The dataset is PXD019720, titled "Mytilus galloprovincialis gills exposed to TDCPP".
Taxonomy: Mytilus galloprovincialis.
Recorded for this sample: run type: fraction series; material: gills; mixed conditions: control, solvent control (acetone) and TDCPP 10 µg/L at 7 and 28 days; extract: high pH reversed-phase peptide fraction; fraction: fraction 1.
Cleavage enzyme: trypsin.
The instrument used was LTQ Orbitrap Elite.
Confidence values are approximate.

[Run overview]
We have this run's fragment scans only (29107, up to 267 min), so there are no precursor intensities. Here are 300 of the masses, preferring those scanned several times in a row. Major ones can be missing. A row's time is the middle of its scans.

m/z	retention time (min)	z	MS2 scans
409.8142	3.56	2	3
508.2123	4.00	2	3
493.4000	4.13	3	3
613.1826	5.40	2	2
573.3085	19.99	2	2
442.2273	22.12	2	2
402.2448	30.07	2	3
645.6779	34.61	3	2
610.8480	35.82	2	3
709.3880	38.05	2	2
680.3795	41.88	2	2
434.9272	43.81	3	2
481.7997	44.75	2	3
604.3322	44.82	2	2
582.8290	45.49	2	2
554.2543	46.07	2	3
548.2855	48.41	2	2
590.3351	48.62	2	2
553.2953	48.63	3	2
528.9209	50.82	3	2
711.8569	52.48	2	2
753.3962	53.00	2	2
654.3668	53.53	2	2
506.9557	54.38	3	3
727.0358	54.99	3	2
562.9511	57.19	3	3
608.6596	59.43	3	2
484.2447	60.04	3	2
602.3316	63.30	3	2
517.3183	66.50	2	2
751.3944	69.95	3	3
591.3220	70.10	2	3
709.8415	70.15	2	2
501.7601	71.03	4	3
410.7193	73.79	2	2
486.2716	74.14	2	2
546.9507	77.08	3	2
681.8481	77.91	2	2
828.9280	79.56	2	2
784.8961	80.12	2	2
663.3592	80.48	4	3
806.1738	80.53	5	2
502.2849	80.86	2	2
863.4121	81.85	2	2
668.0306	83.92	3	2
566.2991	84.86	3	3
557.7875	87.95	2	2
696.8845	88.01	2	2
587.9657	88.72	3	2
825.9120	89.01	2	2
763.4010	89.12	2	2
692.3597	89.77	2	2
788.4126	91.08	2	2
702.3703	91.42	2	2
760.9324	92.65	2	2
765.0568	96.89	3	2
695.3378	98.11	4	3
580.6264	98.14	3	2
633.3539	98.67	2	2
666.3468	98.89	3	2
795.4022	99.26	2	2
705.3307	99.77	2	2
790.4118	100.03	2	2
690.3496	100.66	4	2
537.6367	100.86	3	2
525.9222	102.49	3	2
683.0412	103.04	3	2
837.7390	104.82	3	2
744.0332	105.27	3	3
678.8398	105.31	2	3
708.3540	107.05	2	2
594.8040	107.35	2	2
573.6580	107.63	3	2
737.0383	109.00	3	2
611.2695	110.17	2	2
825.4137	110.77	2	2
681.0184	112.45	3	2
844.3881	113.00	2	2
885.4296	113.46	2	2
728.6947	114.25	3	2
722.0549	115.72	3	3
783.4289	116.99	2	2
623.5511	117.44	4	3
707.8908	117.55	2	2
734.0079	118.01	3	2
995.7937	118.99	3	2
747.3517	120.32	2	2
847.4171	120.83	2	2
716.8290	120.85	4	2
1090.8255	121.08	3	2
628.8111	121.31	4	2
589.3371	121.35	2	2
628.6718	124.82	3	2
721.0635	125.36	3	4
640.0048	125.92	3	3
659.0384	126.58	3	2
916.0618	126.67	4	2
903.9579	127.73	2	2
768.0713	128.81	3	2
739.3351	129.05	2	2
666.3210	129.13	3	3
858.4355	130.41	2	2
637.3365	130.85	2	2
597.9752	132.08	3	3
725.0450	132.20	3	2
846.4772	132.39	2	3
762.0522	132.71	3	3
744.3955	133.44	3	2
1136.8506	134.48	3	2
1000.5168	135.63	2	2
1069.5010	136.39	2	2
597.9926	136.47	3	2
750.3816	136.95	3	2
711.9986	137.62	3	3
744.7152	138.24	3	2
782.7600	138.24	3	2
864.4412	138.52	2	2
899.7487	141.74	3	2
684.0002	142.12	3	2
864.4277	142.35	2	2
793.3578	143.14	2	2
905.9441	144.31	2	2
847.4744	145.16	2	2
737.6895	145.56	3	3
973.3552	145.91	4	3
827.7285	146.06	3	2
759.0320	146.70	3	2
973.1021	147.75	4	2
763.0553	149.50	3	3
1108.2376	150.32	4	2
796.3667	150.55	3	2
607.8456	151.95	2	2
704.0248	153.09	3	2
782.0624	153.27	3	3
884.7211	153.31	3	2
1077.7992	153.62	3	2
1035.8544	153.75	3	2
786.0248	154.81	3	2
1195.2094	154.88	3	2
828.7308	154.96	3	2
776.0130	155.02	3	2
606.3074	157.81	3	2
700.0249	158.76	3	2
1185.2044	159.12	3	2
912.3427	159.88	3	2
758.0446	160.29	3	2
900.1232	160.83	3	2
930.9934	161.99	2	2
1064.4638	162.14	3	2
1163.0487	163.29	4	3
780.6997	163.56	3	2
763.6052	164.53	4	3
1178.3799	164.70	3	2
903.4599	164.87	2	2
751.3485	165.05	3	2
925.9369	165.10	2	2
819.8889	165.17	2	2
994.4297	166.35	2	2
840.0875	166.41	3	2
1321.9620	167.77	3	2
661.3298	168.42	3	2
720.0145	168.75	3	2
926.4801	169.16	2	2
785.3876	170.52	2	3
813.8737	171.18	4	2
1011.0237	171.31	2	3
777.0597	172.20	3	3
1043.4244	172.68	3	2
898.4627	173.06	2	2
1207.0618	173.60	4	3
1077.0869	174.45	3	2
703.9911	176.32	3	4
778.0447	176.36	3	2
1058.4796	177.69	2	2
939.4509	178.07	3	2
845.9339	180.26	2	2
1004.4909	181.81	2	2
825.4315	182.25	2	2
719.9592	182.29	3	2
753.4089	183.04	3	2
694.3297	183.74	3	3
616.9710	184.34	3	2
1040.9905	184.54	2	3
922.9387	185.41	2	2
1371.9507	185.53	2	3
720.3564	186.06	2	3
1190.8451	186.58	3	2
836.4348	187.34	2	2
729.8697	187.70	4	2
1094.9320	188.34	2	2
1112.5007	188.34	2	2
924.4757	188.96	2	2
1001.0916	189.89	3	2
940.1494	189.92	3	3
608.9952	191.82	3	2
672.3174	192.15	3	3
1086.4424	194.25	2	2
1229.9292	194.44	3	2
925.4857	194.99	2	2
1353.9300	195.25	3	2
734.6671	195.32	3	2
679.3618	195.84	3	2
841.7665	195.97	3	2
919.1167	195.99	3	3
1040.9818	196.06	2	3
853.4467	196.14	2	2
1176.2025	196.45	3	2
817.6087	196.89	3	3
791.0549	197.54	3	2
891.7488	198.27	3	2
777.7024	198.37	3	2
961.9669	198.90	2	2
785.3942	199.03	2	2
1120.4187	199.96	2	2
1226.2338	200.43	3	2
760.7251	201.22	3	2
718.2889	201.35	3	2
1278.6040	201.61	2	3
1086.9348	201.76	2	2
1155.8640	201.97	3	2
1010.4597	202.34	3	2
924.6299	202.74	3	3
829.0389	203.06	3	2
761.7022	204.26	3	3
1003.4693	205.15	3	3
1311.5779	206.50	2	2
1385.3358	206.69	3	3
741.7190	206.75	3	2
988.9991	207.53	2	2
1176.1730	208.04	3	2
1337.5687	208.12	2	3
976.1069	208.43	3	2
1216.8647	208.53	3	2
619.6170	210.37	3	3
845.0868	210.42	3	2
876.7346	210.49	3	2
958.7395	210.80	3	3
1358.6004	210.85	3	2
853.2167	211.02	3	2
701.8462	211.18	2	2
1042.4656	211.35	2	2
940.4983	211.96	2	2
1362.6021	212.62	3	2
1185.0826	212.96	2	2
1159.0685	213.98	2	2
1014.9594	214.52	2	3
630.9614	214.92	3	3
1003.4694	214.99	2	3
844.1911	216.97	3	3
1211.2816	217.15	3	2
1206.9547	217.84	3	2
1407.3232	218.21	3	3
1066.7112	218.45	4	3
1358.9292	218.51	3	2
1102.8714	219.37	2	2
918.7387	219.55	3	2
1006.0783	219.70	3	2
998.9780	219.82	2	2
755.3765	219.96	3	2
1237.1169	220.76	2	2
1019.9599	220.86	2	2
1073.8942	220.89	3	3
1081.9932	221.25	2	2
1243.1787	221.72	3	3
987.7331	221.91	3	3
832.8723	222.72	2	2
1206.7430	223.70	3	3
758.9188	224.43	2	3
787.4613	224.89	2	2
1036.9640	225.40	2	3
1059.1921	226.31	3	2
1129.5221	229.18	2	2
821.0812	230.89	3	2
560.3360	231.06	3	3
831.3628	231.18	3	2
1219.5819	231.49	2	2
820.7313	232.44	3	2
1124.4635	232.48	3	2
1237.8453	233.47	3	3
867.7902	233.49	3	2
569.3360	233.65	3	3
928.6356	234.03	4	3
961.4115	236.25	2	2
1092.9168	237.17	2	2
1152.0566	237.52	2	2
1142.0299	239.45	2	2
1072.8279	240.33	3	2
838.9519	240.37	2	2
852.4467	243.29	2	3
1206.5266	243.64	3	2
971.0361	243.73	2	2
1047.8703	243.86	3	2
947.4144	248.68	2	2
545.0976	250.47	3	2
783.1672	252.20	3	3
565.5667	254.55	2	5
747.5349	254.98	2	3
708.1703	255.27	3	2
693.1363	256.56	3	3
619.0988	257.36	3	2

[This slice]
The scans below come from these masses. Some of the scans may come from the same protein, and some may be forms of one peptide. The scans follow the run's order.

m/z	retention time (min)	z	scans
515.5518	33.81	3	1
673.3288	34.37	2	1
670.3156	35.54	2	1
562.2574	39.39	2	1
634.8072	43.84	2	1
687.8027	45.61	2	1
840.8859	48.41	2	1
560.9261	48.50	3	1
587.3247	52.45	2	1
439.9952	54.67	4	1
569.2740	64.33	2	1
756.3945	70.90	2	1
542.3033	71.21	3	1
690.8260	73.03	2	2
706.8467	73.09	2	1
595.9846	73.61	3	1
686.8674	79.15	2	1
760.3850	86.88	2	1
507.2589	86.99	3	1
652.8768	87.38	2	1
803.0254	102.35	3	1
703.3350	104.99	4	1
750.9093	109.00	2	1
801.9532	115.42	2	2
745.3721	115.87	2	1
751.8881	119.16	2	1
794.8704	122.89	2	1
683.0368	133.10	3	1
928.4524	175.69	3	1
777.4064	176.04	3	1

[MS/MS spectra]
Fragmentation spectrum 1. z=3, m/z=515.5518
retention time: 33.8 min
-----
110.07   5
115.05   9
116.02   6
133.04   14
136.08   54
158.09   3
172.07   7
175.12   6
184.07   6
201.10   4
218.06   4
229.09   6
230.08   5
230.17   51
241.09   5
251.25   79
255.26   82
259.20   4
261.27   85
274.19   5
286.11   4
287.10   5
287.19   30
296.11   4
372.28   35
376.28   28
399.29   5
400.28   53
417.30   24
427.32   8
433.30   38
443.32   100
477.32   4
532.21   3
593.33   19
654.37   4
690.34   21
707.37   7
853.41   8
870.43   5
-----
Ions assigned:
* 376.28 = y1 +K[+229.1629]
* 433.30 = y2 +G
* 593.33 = y3 +C[+57.0215]
* 707.37 = y4 +N
* 870.43 = y5 +Y
* 115.05 = b2 +GG
* 172.07 = b3 +G
* 229.09 = b4 +G
* 286.11 = b5 +G
* 690.34 = y4-NH3
* 853.41 = y5-NH3
* 201.10 = a4
* 230.08 = int(GGD)
* 287.10 = int(GGGD)
* 133.04 = C(cam) immonium
* 136.08 = Y immonium
* 230.17 = intact tag
Call: GGGGGGDGC[+57.0215]YNC[+57.0215]GK[+229.1629] [0.99]
Protein: Cellular nucleic acid-binding protein (MGAL_10B003447, A0A8B6EM47)

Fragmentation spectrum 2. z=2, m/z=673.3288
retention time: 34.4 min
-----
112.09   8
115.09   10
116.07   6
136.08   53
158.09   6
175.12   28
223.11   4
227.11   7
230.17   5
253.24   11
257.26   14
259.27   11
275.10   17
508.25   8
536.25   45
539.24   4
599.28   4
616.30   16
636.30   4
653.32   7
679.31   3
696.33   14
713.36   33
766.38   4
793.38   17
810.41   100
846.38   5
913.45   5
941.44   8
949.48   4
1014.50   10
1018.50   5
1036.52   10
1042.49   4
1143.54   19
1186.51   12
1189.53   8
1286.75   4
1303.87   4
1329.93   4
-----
Ions assigned:
* 175.12 = y1 +R
* 616.30 = y5
* 713.36 = y6 +P
* 810.41 = y7 +P
* 536.25 = b4
* 941.44 = b8
* 1042.49 = b9 +T
* 158.09 = y1-NH3
* 599.28 = y5-NH3
* 696.33 = y6-NH3
* 793.38 = y7-NH3
* 949.48 = y8-NH3
* 1036.52 = y9-NH3
* 275.10 = b2-H2O
* 508.25 = a4
* 913.45 = a8
* 1014.50 = a9
* 539.24 = int(PPNTE)
* 636.30 = int(PPPNTE)
* 112.09 = R-NH3 immonium
* 136.08 = Y immonium
Call: [+42.0106]-SYSRPPPNTER [0.99]
Protein: Splicing factor, arginine/serine-rich 2 (MGAL_10B028012, A0A8B6BML0)

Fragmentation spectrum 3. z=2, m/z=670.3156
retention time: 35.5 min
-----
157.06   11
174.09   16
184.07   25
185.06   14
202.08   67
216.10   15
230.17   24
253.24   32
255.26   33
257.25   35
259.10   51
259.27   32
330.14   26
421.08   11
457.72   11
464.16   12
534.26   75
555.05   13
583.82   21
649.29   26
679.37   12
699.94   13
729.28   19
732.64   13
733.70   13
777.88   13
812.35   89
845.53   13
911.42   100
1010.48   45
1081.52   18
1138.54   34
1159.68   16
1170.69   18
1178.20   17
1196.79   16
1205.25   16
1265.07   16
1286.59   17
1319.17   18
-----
Ions assigned:
* 534.26 = y5
* 649.29 = y6 +D
* 812.35 = y7 +Y
* 911.42 = y8 +V
* 1010.48 = y9 +V
* 1081.52 = y10 +A
* 1138.54 = y11 +G
* 202.08 = b2 +NS
* 259.10 = b3 +G
* 330.14 = b4 +A
* 184.07 = b2-H2O
* 185.06 = b2-NH3
* 174.09 = a2
* 216.10 = int(NT)
Call: NSGAVVYDSNTGR [0.99]
Protein: Nebulin (MGAL_10B004626, A0A8B6GWS1)

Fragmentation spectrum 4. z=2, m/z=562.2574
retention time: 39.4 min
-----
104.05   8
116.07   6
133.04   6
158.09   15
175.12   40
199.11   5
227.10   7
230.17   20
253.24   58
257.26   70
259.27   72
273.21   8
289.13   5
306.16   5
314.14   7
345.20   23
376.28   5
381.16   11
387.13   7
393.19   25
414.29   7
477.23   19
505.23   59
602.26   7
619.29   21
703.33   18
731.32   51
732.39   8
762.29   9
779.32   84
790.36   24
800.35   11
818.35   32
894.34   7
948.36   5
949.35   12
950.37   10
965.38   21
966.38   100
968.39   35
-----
Ions assigned:
* 175.12 = y1 +R
* 306.16 = y2 +M
* 393.19 = y3 +S
* 619.29 = y5 +PE
* 779.32 = y6 +C[+57.0215]
* 345.20 = b1 +[+229.1629]-D
* 505.23 = b2 +C[+57.0215]
* 731.32 = b4 +PE
* 818.35 = b5 +S
* 158.09 = y1-NH3
* 289.13 = y2-NH3
* 602.26 = y5-NH3
* 762.29 = y6-NH3
* 800.35 = b5-H2O
* 477.23 = a2
* 703.33 = a4
* 790.36 = a5
* 199.11 = int(PE-CO)
* 227.10 = int(PE)
* 314.14 = int(PES)
* 387.13 = int(C[+57.0215]PE)
* 104.05 = M immonium
* 133.04 = C(cam) immonium
* 230.17 = intact tag
Call: [+229.1629]-DC[+57.0215]PESMR [0.75]
Protein: Cellular nucleic acid-binding protein (MGAL_10B003447, A0A8B6EM47), if the peptide is right

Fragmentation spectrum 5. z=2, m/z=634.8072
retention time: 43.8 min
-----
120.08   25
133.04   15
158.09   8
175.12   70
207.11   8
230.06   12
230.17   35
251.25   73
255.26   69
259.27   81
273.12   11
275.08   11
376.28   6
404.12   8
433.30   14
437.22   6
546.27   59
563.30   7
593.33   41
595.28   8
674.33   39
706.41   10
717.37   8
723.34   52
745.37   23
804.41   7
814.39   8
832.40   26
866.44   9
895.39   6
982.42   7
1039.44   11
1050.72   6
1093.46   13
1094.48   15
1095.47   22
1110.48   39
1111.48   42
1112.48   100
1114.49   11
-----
Ions assigned:
* 175.12 = y1 +R
* 437.22 = y3 +FD
* 595.28 = y5 +AS
* 723.34 = y6 +Q
* 895.39 = y8 +GD
* 982.42 = y9 +S
* 546.27 = b4
* 674.33 = b5 +Q
* 745.37 = b6 +A
* 832.40 = b7 +S
* 158.09 = y1-NH3
* 273.12 = y2-NH3
* 814.39 = b7-H2O
* 717.37 = a6
* 804.41 = a7
* 120.08 = F immonium
* 230.17 = intact tag
Call: [+229.1629]-GSGDQASFDR [0.99]
Protein: Uncharacterized protein (MGAL_10B038214, A0A8B6CNY4)

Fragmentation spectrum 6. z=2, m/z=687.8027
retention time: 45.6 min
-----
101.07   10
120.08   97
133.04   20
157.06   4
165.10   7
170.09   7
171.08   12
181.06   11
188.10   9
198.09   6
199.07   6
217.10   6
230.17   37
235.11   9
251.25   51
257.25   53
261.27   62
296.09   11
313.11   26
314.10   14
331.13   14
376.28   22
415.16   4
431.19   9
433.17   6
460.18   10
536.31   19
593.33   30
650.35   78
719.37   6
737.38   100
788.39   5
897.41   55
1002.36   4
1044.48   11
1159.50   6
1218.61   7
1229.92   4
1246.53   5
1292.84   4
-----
Ions assigned:
* 376.28 = y1 +K[+229.1629]
* 536.31 = y2 +C[+57.0215]
* 593.33 = y3 +G
* 650.35 = y4 +G
* 737.38 = y5 +S
* 897.41 = y6 +C[+57.0215]
* 1044.48 = y7 +F
* 1159.50 = y8 +D
* 1246.53 = y9 +S
* 331.13 = b3 +QSD
* 719.37 = y5-H2O
* 198.09 = b2-H2O
* 199.07 = b2-NH3
* 313.11 = b3-H2O
* 314.10 = b3-NH3
* 460.18 = b4-H2O
* 101.07 = a1
* 188.10 = a2
* 120.08 = F immonium
* 133.04 = C(cam) immonium
* 230.17 = intact tag
Call: QSDFC[+57.0215]SGGC[+57.0215]K[+229.1629] [0.99]
Protein: Cathepsin D (MGAL_10B023626, A0A8B6D4C8)

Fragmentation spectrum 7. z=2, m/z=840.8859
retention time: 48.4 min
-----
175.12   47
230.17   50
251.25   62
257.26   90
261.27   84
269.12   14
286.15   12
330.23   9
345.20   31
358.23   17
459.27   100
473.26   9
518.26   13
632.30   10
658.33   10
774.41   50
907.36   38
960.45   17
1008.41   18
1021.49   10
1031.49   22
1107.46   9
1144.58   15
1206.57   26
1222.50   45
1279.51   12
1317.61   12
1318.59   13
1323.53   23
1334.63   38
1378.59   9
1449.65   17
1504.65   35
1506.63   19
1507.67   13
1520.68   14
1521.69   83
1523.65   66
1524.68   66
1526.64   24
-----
Ions assigned:
* 175.12 = y1 +R
* 459.27 = y4 +GVQ
* 774.41 = y7 +TVD
* 1323.53 = y11
* 358.23 = b1 +[+229.1629]-Q
* 518.26 = b2 +C[+57.0215]
* 632.30 = b3 +N
* 907.36 = b5 +C[+57.0215]D
* 1008.41 = b6 +T
* 1222.50 = b8 +VD
* 1279.51 = b9 +G
* 1378.59 = b10 +V
* 286.15 = y2-NH3
* 330.23 = a1
* 230.17 = intact tag
Call: [+229.1629]-QC[+57.0215]NC[+57.0215]DTVDGVQR [0.99]
Protein: Fibrillin 1 (MGAL_10B019865, A0A8B6FAX5)

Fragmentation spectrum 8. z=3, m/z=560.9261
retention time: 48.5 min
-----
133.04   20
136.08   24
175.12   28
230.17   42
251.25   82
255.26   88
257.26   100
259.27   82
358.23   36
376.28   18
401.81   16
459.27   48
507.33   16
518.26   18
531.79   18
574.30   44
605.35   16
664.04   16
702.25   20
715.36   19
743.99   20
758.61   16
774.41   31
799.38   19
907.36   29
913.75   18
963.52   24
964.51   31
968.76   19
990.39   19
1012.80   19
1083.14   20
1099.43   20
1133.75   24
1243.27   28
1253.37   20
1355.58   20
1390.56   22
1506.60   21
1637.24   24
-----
The same neutral mass as scan 7, at another charge and at about the same time. The peaks in common include scan 7's b1, b2, b5, y1, y4 and y7.
Ions assigned:
* 175.12 = y1 +R
* 459.27 = y4 +GVQ
* 574.30 = y5 +D
* 774.41 = y7 +TV
* 358.23 = b1 +[+229.1629]-Q
* 518.26 = b2 +C[+57.0215]
* 907.36 = b5 +NC[+57.0215]D
* 133.04 = C(cam) immonium
* 230.17 = intact tag
Call: [+229.1629]-QC[+57.0215]NC[+57.0215]DTVDGVQR [0.99]
Protein: Fibrillin 1 (MGAL_10B019865, A0A8B6FAX5)

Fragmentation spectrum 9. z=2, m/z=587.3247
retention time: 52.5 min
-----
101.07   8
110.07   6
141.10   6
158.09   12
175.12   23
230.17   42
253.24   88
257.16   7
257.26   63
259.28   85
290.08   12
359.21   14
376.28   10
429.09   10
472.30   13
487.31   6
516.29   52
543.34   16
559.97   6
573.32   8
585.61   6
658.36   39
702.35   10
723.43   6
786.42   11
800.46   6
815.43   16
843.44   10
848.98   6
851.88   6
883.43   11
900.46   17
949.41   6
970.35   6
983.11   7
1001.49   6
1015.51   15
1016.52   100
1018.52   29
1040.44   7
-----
Ions assigned:
* 175.12 = y1 +R
* 516.29 = y5
* 702.35 = y7 +AD
* 815.43 = y8 +I
* 359.21 = b1 +[+229.1629]-E
* 472.30 = b2 +I
* 543.34 = b3 +A
* 658.36 = b4 +D
* 786.42 = b5 +Q
* 843.44 = b6 +G
* 900.46 = b7 +G
* 158.09 = y1-NH3
* 257.16 = y2-NH3
* 883.43 = b7-NH3
* 101.07 = Q immonium
* 230.17 = intact tag
Call: [+229.1629]-EIADQGGVR [0.99]
Protein: C2 domain-containing protein 3 (MGAL_10B066341, A0A8B6EWY9)

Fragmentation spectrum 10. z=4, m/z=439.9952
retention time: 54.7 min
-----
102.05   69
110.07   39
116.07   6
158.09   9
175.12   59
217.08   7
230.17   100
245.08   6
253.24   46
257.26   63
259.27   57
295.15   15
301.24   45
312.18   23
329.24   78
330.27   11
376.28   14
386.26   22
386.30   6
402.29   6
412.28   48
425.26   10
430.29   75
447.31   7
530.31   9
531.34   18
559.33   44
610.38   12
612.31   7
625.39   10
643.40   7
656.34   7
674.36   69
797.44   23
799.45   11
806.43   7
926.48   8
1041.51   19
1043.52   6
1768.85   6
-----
Ions assigned:
* 175.12 = y1 +R
* 312.18 = y2 +H
* 425.26 = y3 +I
* 329.24 = b1 +[+229.1629]-V
* 430.29 = b2 +T
* 559.33 = b3 +E
* 674.36 = b4 +D
* 158.09 = y1-NH3
* 295.15 = y2-NH3
* 412.28 = b2-H2O
* 656.34 = b4-H2O
* 301.24 = a1
* 402.29 = a2
* 531.34 = a3
* 217.08 = int(ED-CO)
* 245.08 = int(ED)
* 530.31 = int(GDK[+229.1629])
* 643.40 = int(GDK[+229.1629]I)
* 102.05 = E immonium
* 110.07 = H immonium
* 230.17 = intact tag
Call: [+229.1629]-VTEDEGDK[+229.1629]IHR [0.99]
Protein: Exportin-2 (MGAL_10B051738, A0A8B6FRK3)

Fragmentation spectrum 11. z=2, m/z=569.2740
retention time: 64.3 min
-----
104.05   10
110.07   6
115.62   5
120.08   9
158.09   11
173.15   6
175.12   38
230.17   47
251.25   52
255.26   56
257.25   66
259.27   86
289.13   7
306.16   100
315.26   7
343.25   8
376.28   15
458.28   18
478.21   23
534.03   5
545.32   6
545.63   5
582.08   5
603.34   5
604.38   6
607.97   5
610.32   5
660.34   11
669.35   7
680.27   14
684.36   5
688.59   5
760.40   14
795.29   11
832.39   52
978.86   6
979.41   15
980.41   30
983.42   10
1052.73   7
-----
Ions assigned:
* 175.12 = y1 +R
* 306.16 = y2 +M
* 478.21 = y4 +GD
* 680.27 = y6 +SD
* 795.29 = y7 +D
* 343.25 = b1 +[+229.1629]-L
* 458.28 = b2 +D
* 545.32 = b3 +S
* 660.34 = b4 +D
* 832.39 = b6 +GD
* 158.09 = y1-NH3
* 289.13 = y2-NH3
* 315.26 = a1
* 104.05 = M immonium
* 230.17 = intact tag
Call: [+229.1629]-LDSDGDMR [0.99]
Protein: Poly [ADP-ribose] polymerase (MGAL_10B083871, A0A8B6CDI4)

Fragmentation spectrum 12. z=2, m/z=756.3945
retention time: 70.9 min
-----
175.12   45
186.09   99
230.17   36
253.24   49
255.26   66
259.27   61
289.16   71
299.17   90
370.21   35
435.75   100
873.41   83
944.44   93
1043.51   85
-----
Ions assigned:
* 175.12 = y1 +R
* 289.16 = y2 +N
* 873.41 = y8
* 944.44 = y9 +A
* 1043.51 = y10 +V
* 186.09 = b2 +AN
* 299.17 = b3 +I
* 370.21 = b4 +A
Call: ANIAVVAPTSSPDNR [0.99]
Protein: Disks large protein 1 (MGAL_10B041582, A0A8B6ENN7)

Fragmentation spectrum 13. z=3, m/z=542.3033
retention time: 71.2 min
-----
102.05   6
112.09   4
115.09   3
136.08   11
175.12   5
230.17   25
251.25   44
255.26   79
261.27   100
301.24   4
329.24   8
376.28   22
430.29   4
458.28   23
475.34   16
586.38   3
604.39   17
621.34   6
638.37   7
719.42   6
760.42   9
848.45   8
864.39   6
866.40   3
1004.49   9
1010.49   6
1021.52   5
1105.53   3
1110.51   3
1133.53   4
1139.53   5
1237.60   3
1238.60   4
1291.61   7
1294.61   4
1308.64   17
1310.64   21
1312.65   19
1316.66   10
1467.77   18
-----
Ions assigned:
* 376.28 = y1 +K[+229.1629]
* 475.34 = y2 +V
* 604.39 = y3 +E
* 719.42 = y4 +D
* 848.45 = y5 +E
* 329.24 = b1 +[+229.1629]-V
* 458.28 = b2 +E
* 621.34 = b3 +Y
* 1021.52 = b6 +RED
* 586.38 = y3-H2O
* 760.42 = b4-NH3
* 1004.49 = b6-NH3
* 1133.53 = b7-NH3
* 301.24 = a1
* 430.29 = a2
* 102.05 = E immonium
* 112.09 = R-NH3 immonium
* 136.08 = Y immonium
* 230.17 = intact tag
Call: [+229.1629]-VEYREDEVK[+229.1629] [0.99]
Protein: phenylalanine 4-monooxygenase (MGAL_10B034355, A0A8B6G0G5)

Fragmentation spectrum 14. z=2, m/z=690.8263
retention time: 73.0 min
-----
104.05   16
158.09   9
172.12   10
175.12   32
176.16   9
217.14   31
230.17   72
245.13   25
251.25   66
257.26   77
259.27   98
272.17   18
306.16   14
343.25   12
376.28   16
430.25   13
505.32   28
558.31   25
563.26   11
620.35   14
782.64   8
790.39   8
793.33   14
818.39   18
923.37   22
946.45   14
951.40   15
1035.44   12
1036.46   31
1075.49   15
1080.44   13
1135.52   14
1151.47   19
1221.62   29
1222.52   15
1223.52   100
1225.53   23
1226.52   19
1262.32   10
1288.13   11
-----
Ions assigned:
* 175.12 = y1 +R
* 306.16 = y2 +M
* 563.26 = y4 +QE
* 951.40 = y7 +QME
* 1080.44 = y8 +E
* 430.25 = b2 +[+229.1629]-AE
* 558.31 = b3 +Q
* 818.39 = b5 +ME
* 946.45 = b6 +Q
* 1075.49 = b7 +E
* 158.09 = y1-NH3
* 790.39 = a5
* 104.05 = M immonium
* 230.17 = intact tag
Call: [+229.1629]-AEQMEQEMR [0.99]
Protein: mannose-1-phosphate guanylyltransferase (MGAL_10B004499, A0A8B6H1F3)

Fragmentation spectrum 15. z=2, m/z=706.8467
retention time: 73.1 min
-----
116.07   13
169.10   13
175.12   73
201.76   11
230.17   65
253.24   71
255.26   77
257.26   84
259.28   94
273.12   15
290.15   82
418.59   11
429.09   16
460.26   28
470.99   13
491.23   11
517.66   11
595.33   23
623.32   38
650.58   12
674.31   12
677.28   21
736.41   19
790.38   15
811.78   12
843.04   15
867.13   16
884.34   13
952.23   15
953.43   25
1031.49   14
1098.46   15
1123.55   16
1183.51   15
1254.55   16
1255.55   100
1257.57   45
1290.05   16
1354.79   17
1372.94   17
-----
Ions assigned:
* 175.12 = y1 +R
* 290.15 = y2 +D
* 677.28 = y6
* 790.38 = y7 +L
* 953.43 = y8 +Y
* 460.26 = b2 +[+229.1629]-TE
* 623.32 = b3 +Y
* 736.41 = b4 +L
* 1123.55 = b8
* 273.12 = y2-NH3
* 595.33 = a3
* 230.17 = intact tag
Call: [+229.1629]-TEYLSNADDR [0.99]
Protein: Dynein heavy chain 1, cytosolic (MGAL_10B028898, A0A8B6BRE7)

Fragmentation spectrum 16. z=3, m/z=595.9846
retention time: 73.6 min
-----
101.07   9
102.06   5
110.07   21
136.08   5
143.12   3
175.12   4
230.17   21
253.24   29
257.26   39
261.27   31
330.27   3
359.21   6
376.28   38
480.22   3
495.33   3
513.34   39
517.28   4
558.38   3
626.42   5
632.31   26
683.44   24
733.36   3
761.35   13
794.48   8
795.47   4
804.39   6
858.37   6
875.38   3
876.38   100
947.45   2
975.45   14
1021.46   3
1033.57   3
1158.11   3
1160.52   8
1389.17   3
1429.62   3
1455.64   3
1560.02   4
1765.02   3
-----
Ions assigned:
* 376.28 = y1 +K[+229.1629]
* 513.34 = y2 +H
* 626.42 = y3 +L
* 683.44 = y4 +G
* 359.21 = b1 +[+229.1629]-E
* 517.28 = b3 +GT
* 632.31 = b4 +D
* 761.35 = b5 +E
* 876.38 = b6 +D
* 975.45 = b7 +V
* 1160.52 = b9 +QG
* 495.33 = y2-H2O
* 794.48 = y5-NH3
* 858.37 = b6-H2O
* 733.36 = a5
* 947.45 = a7
* 101.07 = Q immonium
* 102.06 = E immonium
* 110.07 = H immonium
* 230.17 = intact tag
Call: [+229.1629]-EGTDEDVQGLHK[+229.1629] [0.99]
Protein: Blast:Caspase-8 (MGAL_10B094505, A0A8B6F139)

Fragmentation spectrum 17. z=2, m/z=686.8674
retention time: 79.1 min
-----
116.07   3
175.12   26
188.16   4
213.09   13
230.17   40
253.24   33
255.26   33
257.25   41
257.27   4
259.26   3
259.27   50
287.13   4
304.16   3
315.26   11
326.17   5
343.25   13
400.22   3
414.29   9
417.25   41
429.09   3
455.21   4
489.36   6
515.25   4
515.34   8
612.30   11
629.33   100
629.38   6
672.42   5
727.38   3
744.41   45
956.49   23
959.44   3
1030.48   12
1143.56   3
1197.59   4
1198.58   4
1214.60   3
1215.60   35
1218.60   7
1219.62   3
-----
Ions assigned:
* 175.12 = y1 +R
* 304.16 = y2 +E
* 417.25 = y3 +I
* 629.33 = y5 +PD
* 959.44 = y8 +TND
* 1030.48 = y9 +A
* 343.25 = b1 +[+229.1629]-I
* 414.29 = b2 +A
* 515.34 = b3 +T
* 629.38 = b4 +N
* 744.41 = b5 +D
* 956.49 = b7 +PD
* 287.13 = y2-NH3
* 400.22 = y3-NH3
* 515.25 = y4-NH3
* 612.30 = y5-NH3
* 727.38 = b5-NH3
* 315.26 = a1
* 213.09 = int(DP)
* 326.17 = int(PDI)
* 455.21 = int(PDIE)
* 230.17 = intact tag
Call: [+229.1629]-IATNDPDIER [0.99]
Protein: Microsomal glutathione S-transferase 1 (MGAL_10B077036, A0A8B6FGX3)

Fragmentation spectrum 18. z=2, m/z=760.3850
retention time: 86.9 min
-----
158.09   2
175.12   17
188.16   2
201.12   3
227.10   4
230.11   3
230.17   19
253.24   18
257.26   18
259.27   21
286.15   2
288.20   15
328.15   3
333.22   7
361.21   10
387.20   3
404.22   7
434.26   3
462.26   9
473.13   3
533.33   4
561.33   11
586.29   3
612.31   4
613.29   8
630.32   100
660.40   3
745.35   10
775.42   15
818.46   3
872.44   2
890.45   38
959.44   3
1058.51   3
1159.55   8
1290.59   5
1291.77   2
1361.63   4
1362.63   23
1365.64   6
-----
Ions assigned:
* 175.12 = y1 +R
* 404.22 = y3 +TQ
* 630.32 = y5 +PE
* 745.35 = y6 +D
* 959.44 = y8 +VD
* 1058.51 = y9 +V
* 1159.55 = y10 +T
* 361.21 = b1 +[+229.1629]-M
* 462.26 = b2 +T
* 561.33 = b3 +V
* 660.40 = b4 +V
* 775.42 = b5 +D
* 890.45 = b6 +D
* 158.09 = y1-NH3
* 286.15 = y2-NH3
* 387.20 = y3-NH3
* 612.31 = y5-H2O
* 613.29 = y5-NH3
* 872.44 = b6-H2O
* 333.22 = a1
* 434.26 = a2
* 533.33 = a3
* 201.12 = int(TV)
* 227.10 = int(PE)
* 230.11 = int(TQ)
* 328.15 = int(PET)
* 230.17 = intact tag
Call: [+229.1629]-MTVVDDPETQR [0.99]
Protein: Nebulin (MGAL_10B004626, A0A8B6GWS1)

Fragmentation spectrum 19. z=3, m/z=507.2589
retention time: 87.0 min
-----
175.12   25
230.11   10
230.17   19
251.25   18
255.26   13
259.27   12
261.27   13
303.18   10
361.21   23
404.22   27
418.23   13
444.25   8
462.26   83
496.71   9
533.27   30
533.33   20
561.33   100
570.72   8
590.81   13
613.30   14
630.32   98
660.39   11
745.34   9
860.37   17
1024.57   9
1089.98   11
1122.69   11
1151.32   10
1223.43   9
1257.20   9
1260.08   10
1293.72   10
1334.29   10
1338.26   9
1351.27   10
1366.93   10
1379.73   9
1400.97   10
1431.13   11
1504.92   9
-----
The same neutral mass as scan 18, in a different charge state and at about the same time. Recurring here: scan 18's b1, b2, b3, b4, y1, y3, y5 and y6.
Ions assigned:
* 175.12 = y1 +R
* 303.18 = y2 +Q
* 404.22 = y3 +T
* 533.27 = y4 +E
* 630.32 = y5 +P
* 745.34 = y6 +D
* 860.37 = y7 +D
* 361.21 = b1 +[+229.1629]-M
* 462.26 = b2 +T
* 561.33 = b3 +V
* 660.39 = b4 +V
* 613.30 = y5-NH3
* 444.25 = b2-H2O
* 533.33 = a3
* 230.11 = int(TQ)
* 230.17 = intact tag
Call: [+229.1629]-MTVVDDPETQR [0.99]
Protein: Nebulin (MGAL_10B004626, A0A8B6GWS1)

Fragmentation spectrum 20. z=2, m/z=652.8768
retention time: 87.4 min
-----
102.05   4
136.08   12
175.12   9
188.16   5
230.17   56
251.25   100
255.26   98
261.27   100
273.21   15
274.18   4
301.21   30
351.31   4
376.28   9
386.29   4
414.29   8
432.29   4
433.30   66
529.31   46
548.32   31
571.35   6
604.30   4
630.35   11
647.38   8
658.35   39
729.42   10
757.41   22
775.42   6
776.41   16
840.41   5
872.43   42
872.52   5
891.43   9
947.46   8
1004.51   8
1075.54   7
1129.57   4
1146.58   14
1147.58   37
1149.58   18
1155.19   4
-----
Ions assigned: nothing assigned
Call: not identified

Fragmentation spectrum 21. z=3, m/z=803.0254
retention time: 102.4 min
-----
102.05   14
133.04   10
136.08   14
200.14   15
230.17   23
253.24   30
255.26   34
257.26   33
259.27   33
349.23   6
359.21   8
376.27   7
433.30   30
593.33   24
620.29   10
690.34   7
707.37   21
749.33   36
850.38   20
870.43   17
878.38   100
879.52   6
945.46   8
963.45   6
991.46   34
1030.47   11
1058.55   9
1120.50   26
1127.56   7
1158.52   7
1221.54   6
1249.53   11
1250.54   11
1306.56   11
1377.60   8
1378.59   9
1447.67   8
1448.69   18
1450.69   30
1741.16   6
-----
Ions assigned:
* 376.27 = y1 +K[+229.1629]
* 433.30 = y2 +G
* 593.33 = y3 +C[+57.0215]
* 707.37 = y4 +N
* 870.43 = y5 +Y
* 1030.47 = y6 +C[+57.0215]
* 1158.52 = y8 +GA
* 359.21 = b1 +[+229.1629]-E
* 620.29 = b3 +C[+57.0215]T
* 749.33 = b4 +E
* 878.38 = b5 +E
* 991.46 = b6 +L
* 1120.50 = b7 +E
* 1249.53 = b8 +E
* 1306.56 = b9 +G
* 1377.60 = b10 +A
* 690.34 = y4-NH3
* 850.38 = a5
* 1221.54 = a8
* 102.05 = E immonium
* 133.04 = C(cam) immonium
* 136.08 = Y immonium
* 230.17 = intact tag
* 1250.54 = b8+i
Call: [+229.1629]-EC[+57.0215]TEELEEGAC[+57.0215]YNC[+57.0215]GK[+229.1629] [0.99]
Protein: Cellular nucleic acid-binding protein (MGAL_10B003447, A0A8B6EM47)

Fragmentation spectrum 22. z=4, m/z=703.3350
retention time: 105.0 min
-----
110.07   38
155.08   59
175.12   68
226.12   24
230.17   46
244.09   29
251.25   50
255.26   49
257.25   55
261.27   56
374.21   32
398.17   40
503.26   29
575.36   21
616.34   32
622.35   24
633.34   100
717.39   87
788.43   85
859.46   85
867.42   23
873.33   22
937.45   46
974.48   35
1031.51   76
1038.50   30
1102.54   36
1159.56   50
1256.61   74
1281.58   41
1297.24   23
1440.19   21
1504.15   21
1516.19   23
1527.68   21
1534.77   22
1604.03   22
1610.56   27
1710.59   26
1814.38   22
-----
Ions assigned:
* 175.12 = y1 +R
* 374.21 = y3 +AQ
* 503.26 = y4 +E
* 616.34 = y5 +L
* 717.39 = y6 +T
* 788.43 = y7 +A
* 859.46 = y8 +A
* 974.48 = y9 +D
* 1031.51 = y10 +G
* 1102.54 = y11 +A
* 1159.56 = y12 +G
* 1256.61 = y13 +P
* 622.35 = b4
* 937.45 = b7 +EDA
* 1038.50 = b8 +T
* 1281.58 = b10 +QD
* 155.08 = int(PG)
* 226.12 = int(PGA)
* 244.09 = int(QD)
* 398.17 = int(PGAGD)
* 110.07 = H immonium
* 230.17 = intact tag
Call: [+229.1629]-TPGHEDATQDWSPGAGDAATLEAQR [0.99]
Protein: Erythrocyte membrane protein band 4.1 (MGAL_10B088101, A0A8B6FT17)

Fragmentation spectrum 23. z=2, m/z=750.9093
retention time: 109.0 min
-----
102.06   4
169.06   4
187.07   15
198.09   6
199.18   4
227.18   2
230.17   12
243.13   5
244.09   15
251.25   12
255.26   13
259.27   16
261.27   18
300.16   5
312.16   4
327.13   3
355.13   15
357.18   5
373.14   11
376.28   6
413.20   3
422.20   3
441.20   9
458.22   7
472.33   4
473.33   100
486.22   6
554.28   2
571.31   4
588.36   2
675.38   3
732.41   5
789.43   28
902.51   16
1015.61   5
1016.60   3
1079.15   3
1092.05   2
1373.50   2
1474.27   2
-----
Ions assigned:
* 376.28 = y1 +K[+229.1629]
* 473.33 = y2 +P
* 588.36 = y3 +D
* 675.38 = y4 +S
* 732.41 = y5 +G
* 789.43 = y6 +G
* 902.51 = y7 +L
* 187.07 = b2 +EG
* 244.09 = b3 +G
* 373.14 = b4 +E
* 486.22 = b5 +L
* 169.06 = b2-H2O
* 355.13 = b4-H2O
* 102.06 = a1
* 458.22 = a5
* 199.18 = int(LL-CO)
* 227.18 = int(LL)
* 243.13 = int(EL)
* 300.16 = int(GEL)
* 357.18 = int(GGEL)
* 230.17 = intact tag
Call: EGGELLLGGSDPK[+229.1629] [0.99]
Protein: Cathepsin D (MGAL_10B023626, A0A8B6D4C8)

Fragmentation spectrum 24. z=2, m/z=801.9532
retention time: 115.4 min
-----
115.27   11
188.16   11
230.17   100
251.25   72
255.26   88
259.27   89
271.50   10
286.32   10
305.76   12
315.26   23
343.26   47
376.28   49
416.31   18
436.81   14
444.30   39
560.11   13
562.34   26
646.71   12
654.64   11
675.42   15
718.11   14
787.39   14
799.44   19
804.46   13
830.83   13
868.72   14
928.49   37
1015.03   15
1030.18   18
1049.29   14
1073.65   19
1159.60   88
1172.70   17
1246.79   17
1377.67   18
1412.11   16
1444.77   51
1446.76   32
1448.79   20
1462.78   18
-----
Ions assigned:
* 376.28 = y1 +K[+229.1629]
* 562.34 = y3 +AD
* 675.42 = y4 +I
* 804.46 = y5 +E
* 1159.60 = y8 +PEE
* 343.26 = b1 +[+229.1629]-L
* 444.30 = b2 +T
* 799.44 = b5 +PEE
* 928.49 = b6 +E
* 315.26 = a1
* 416.31 = a2
* 230.17 = intact tag
Call: [+229.1629]-LTPEEEIADK[+229.1629] [0.99]
Protein: Translation initiation factor 3 subunit J (MGAL_10B060697, A0A8B6BXP6)

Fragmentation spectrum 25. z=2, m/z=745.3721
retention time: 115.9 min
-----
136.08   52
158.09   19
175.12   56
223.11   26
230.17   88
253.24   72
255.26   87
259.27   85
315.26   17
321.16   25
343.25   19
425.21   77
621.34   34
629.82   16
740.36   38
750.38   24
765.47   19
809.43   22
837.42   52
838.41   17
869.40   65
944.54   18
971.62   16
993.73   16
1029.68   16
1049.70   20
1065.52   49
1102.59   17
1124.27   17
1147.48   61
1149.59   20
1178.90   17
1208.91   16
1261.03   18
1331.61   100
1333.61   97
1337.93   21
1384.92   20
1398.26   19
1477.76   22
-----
Ions assigned:
* 175.12 = y1 +R
* 425.21 = y3 +SY
* 740.36 = y6 +SID
* 869.40 = y7 +E
* 1147.48 = y9 +YD
* 343.25 = b1 +[+229.1629]-L
* 621.34 = b3 +YD
* 750.38 = b4 +E
* 837.42 = b5 +S
* 1065.52 = b7 +ID
* 158.09 = y1-NH3
* 321.16 = y2-NH3
* 315.26 = a1
* 809.43 = a5
* 136.08 = Y immonium
* 230.17 = intact tag
Call: [+229.1629]-LYDESIDSYR [0.99]
Protein: Nuclear autoantigenic sperm protein (MGAL_10B092150, A0A8B6DVF7)

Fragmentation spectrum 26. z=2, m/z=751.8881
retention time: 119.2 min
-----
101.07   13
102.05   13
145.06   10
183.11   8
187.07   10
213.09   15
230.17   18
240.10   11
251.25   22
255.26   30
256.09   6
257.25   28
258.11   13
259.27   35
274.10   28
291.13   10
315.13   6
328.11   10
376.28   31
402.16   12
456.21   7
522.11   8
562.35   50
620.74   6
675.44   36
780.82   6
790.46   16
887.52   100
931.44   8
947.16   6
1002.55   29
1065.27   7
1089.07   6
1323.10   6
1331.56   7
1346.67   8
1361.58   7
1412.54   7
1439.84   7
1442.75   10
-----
Ions assigned:
* 376.28 = y1 +K[+229.1629]
* 562.35 = y2 +W
* 675.44 = y3 +L
* 790.46 = y4 +D
* 887.52 = y5 +P
* 1002.55 = y6 +D
* 145.06 = b2 +SG
* 274.10 = b3 +E
* 402.16 = b4 +Q
* 256.09 = b3-H2O
* 187.07 = int(GE)
* 213.09 = int(DP)
* 240.10 = int(EQ-H2O)
* 258.11 = int(EQ)
* 315.13 = int(GEQ)
* 328.11 = int(DPD)
* 101.07 = Q immonium
* 102.05 = E immonium
* 230.17 = intact tag
Call: SGEQVDPDLWK[+229.1629] [0.99]
Protein: Uncharacterized protein (MGAL_10B009191, A0A8B6F247)

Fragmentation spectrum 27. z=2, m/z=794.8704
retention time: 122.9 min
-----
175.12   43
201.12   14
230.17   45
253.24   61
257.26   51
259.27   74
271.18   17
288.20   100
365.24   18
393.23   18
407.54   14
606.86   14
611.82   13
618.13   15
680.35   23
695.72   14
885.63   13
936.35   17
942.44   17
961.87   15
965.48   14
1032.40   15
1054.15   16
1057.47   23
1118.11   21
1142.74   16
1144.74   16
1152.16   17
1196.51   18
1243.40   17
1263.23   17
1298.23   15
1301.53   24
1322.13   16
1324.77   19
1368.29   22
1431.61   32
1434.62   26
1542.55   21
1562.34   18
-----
Ions assigned:
* 175.12 = y1 +R
* 288.20 = y2 +L
* 1196.51 = y10
* 393.23 = b1 +[+229.1629]-Y
* 680.35 = b4 +TAD
* 942.44 = b6 +DF
* 1057.47 = b7 +D
* 1301.53 = b9 +ED
* 271.18 = y2-NH3
* 365.24 = a1
* 230.17 = intact tag
Call: [+229.1629]-YTADDFDEDLR [0.99]
Protein: Dynein heavy chain 1, cytosolic (MGAL_10B028898, A0A8B6BRE7)

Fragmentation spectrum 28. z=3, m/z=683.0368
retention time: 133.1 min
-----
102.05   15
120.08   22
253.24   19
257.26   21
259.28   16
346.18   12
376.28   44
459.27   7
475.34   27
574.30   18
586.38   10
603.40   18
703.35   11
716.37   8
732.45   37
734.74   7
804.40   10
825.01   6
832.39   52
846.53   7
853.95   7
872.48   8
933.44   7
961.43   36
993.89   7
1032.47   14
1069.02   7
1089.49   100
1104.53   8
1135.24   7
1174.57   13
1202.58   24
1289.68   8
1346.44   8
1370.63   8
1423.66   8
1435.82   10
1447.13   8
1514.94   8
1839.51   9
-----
Ions assigned:
* 376.28 = y1 +K[+229.1629]
* 475.34 = y2 +V
* 603.40 = y3 +Q
* 732.45 = y4 +E
* 459.27 = b2 +[+229.1629]-TQ
* 574.30 = b3 +D
* 703.35 = b4 +E
* 832.39 = b5 +E
* 961.43 = b6 +E
* 1032.47 = b7 +A
* 1089.49 = b8 +G
* 1202.58 = b9 +L
* 586.38 = y3-NH3
* 804.40 = a5
* 933.44 = a6
* 1174.57 = a9
* 102.05 = E immonium
Call: [+229.1629]-TQDEEEAGLLEQVK[+229.1629] [0.99]
Protein: Exportin-2 (MGAL_10B051738, A0A8B6FRK3)

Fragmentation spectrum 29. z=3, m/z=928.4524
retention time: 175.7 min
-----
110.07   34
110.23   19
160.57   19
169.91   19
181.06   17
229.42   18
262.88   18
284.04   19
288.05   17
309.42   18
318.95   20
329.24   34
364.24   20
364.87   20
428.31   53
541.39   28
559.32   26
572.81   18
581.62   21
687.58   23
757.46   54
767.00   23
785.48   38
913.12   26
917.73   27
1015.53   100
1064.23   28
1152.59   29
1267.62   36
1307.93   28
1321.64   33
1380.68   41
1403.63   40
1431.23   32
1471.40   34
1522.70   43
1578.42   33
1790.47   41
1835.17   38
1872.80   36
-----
Ions assigned:
* 559.32 = y5
* 785.48 = y7 +LL
* 1015.53 = y9 +DD
* 1152.59 = y10 +H
* 1267.62 = y11 +D
* 329.24 = b1 +[+229.1629]-V
* 428.31 = b2 +V
* 541.39 = b3 +I
* 757.46 = b5 +TD
* 1403.63 = b11
* 110.07 = H immonium
Call: [+229.1629]-VVITDEGDDDDLDHDDLLAEAIR [0.90]
Protein: Erythrocyte membrane protein band 4.1 (MGAL_10B088101, A0A8B6FT17)

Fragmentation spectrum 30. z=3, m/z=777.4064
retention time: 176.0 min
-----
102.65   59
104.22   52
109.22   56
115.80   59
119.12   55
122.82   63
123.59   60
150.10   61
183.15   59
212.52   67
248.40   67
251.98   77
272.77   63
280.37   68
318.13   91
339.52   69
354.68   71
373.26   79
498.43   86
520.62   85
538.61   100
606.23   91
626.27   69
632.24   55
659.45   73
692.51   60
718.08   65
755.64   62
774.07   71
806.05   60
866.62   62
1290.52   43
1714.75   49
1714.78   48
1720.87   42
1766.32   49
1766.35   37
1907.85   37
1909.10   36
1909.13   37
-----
Ions assigned: nothing assigned
Call: unidentified

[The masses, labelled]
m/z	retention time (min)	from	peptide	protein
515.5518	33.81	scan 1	GGGGGGDGC[+57.0215]YNC[+57.0215]GK[+229.1629]	Cellular nucleic acid-binding protein (A0A8B6EM47)
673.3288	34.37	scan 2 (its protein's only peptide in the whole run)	[+42.0106]-SYSRPPPNTER	Splicing factor, arginine/serine-rich 2 (A0A8B6BML0) (rests on one peptide)
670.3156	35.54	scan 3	NSGAVVYDSNTGR	Nebulin (A0A8B6GWS1)
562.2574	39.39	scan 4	[+229.1629]-DC[+57.0215]PESMR (uncertain)	Cellular nucleic acid-binding protein (A0A8B6EM47), if the peptide is right
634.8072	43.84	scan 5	[+229.1629]-GSGDQASFDR	Uncharacterized protein (A0A8B6CNY4)
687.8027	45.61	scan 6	QSDFC[+57.0215]SGGC[+57.0215]K[+229.1629]	Cathepsin D (A0A8B6D4C8)
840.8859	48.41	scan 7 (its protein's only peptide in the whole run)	[+229.1629]-QC[+57.0215]NC[+57.0215]DTVDGVQR	Fibrillin 1 (A0A8B6FAX5) (rests on one peptide)
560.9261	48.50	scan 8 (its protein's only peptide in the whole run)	[+229.1629]-QC[+57.0215]NC[+57.0215]DTVDGVQR	Fibrillin 1 (A0A8B6FAX5) (rests on one peptide)
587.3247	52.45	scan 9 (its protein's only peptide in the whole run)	[+229.1629]-EIADQGGVR	C2 domain-containing protein 3 (A0A8B6EWY9) (rests on one peptide)
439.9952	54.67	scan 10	[+229.1629]-VTEDEGDK[+229.1629]IHR	Exportin-2 (A0A8B6FRK3)
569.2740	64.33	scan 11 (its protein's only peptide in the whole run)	[+229.1629]-LDSDGDMR	Poly [ADP-ribose] polymerase (A0A8B6CDI4) (rests on one peptide)
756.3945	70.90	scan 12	ANIAVVAPTSSPDNR	Disks large protein 1 (A0A8B6ENN7)
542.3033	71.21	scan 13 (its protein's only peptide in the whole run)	[+229.1629]-VEYREDEVK[+229.1629]	phenylalanine 4-monooxygenase (A0A8B6G0G5) (rests on one peptide)
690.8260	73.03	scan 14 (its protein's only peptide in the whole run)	[+229.1629]-AEQMEQEMR	mannose-1-phosphate guanylyltransferase (A0A8B6H1F3) (rests on one peptide)
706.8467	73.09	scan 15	[+229.1629]-TEYLSNADDR	Dynein heavy chain 1, cytosolic (A0A8B6BRE7)
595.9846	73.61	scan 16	[+229.1629]-EGTDEDVQGLHK[+229.1629]	Blast:Caspase-8 (A0A8B6F139)
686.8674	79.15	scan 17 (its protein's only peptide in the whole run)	[+229.1629]-IATNDPDIER	Microsomal glutathione S-transferase 1 (A0A8B6FGX3) (rests on one peptide)
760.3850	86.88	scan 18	[+229.1629]-MTVVDDPETQR	Nebulin (A0A8B6GWS1)
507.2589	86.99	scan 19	[+229.1629]-MTVVDDPETQR	Nebulin (A0A8B6GWS1)
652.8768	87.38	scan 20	unknown	-
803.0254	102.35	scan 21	[+229.1629]-EC[+57.0215]TEELEEGAC[+57.0215]YNC[+57.0215]GK[+229.1629]	Cellular nucleic acid-binding protein (A0A8B6EM47)
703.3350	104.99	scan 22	[+229.1629]-TPGHEDATQDWSPGAGDAATLEAQR	Erythrocyte membrane protein band 4.1 (A0A8B6FT17)
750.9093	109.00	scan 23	EGGELLLGGSDPK[+229.1629]	Cathepsin D (A0A8B6D4C8)
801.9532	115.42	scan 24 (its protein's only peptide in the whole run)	[+229.1629]-LTPEEEIADK[+229.1629]	Translation initiation factor 3 subunit J (A0A8B6BXP6) (rests on one peptide)
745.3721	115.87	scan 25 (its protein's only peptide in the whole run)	[+229.1629]-LYDESIDSYR	Nuclear autoantigenic sperm protein (A0A8B6DVF7) (rests on one peptide)
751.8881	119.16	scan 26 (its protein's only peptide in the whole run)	SGEQVDPDLWK[+229.1629]	Uncharacterized protein (A0A8B6F247) (rests on one peptide)
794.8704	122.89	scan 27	[+229.1629]-YTADDFDEDLR	Dynein heavy chain 1, cytosolic (A0A8B6BRE7)
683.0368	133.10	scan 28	[+229.1629]-TQDEEEAGLLEQVK[+229.1629]	Exportin-2 (A0A8B6FRK3)
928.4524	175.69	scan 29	[+229.1629]-VVITDEGDDDDLDHDDLLAEAIR	Erythrocyte membrane protein band 4.1 (A0A8B6FT17)
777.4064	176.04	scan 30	unknown	-

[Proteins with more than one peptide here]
- Scans 1 and 21: 2 peptides of Cellular nucleic acid-binding protein (MGAL_10B003447, A0A8B6EM47). These scans cover residues 84-99 and 113-126 of its 234 residues. Scan 4 may belong here too.
- Scans 3, 18 and 19: 2 peptides of Nebulin (MGAL_10B004626, A0A8B6GWS1). These scans cover residues 203-213 and 340-352 of its 493 residues.
- Scans 6 and 23: 2 peptides of Cathepsin D (MGAL_10B023626, A0A8B6D4C8). These scans cover residues 220-232 and 262-271 of its 399 residues.
- Scans 10 and 28: 2 peptides of Exportin-2 (MGAL_10B051738, A0A8B6FRK3). These scans cover residues 77-87 and 256-269 of its 967 residues.
- Scans 15 and 27: 2 peptides of Dynein heavy chain 1, cytosolic (MGAL_10B028898, A0A8B6BRE7). These scans cover residues 1059-1069 and 1642-1651 of its 2755 residues.
- Scans 22 and 29: 2 peptides of Erythrocyte membrane protein band 4.1 (MGAL_10B088101, A0A8B6FT17). These scans cover residues 597-621 and 965-987 of its 1012 residues.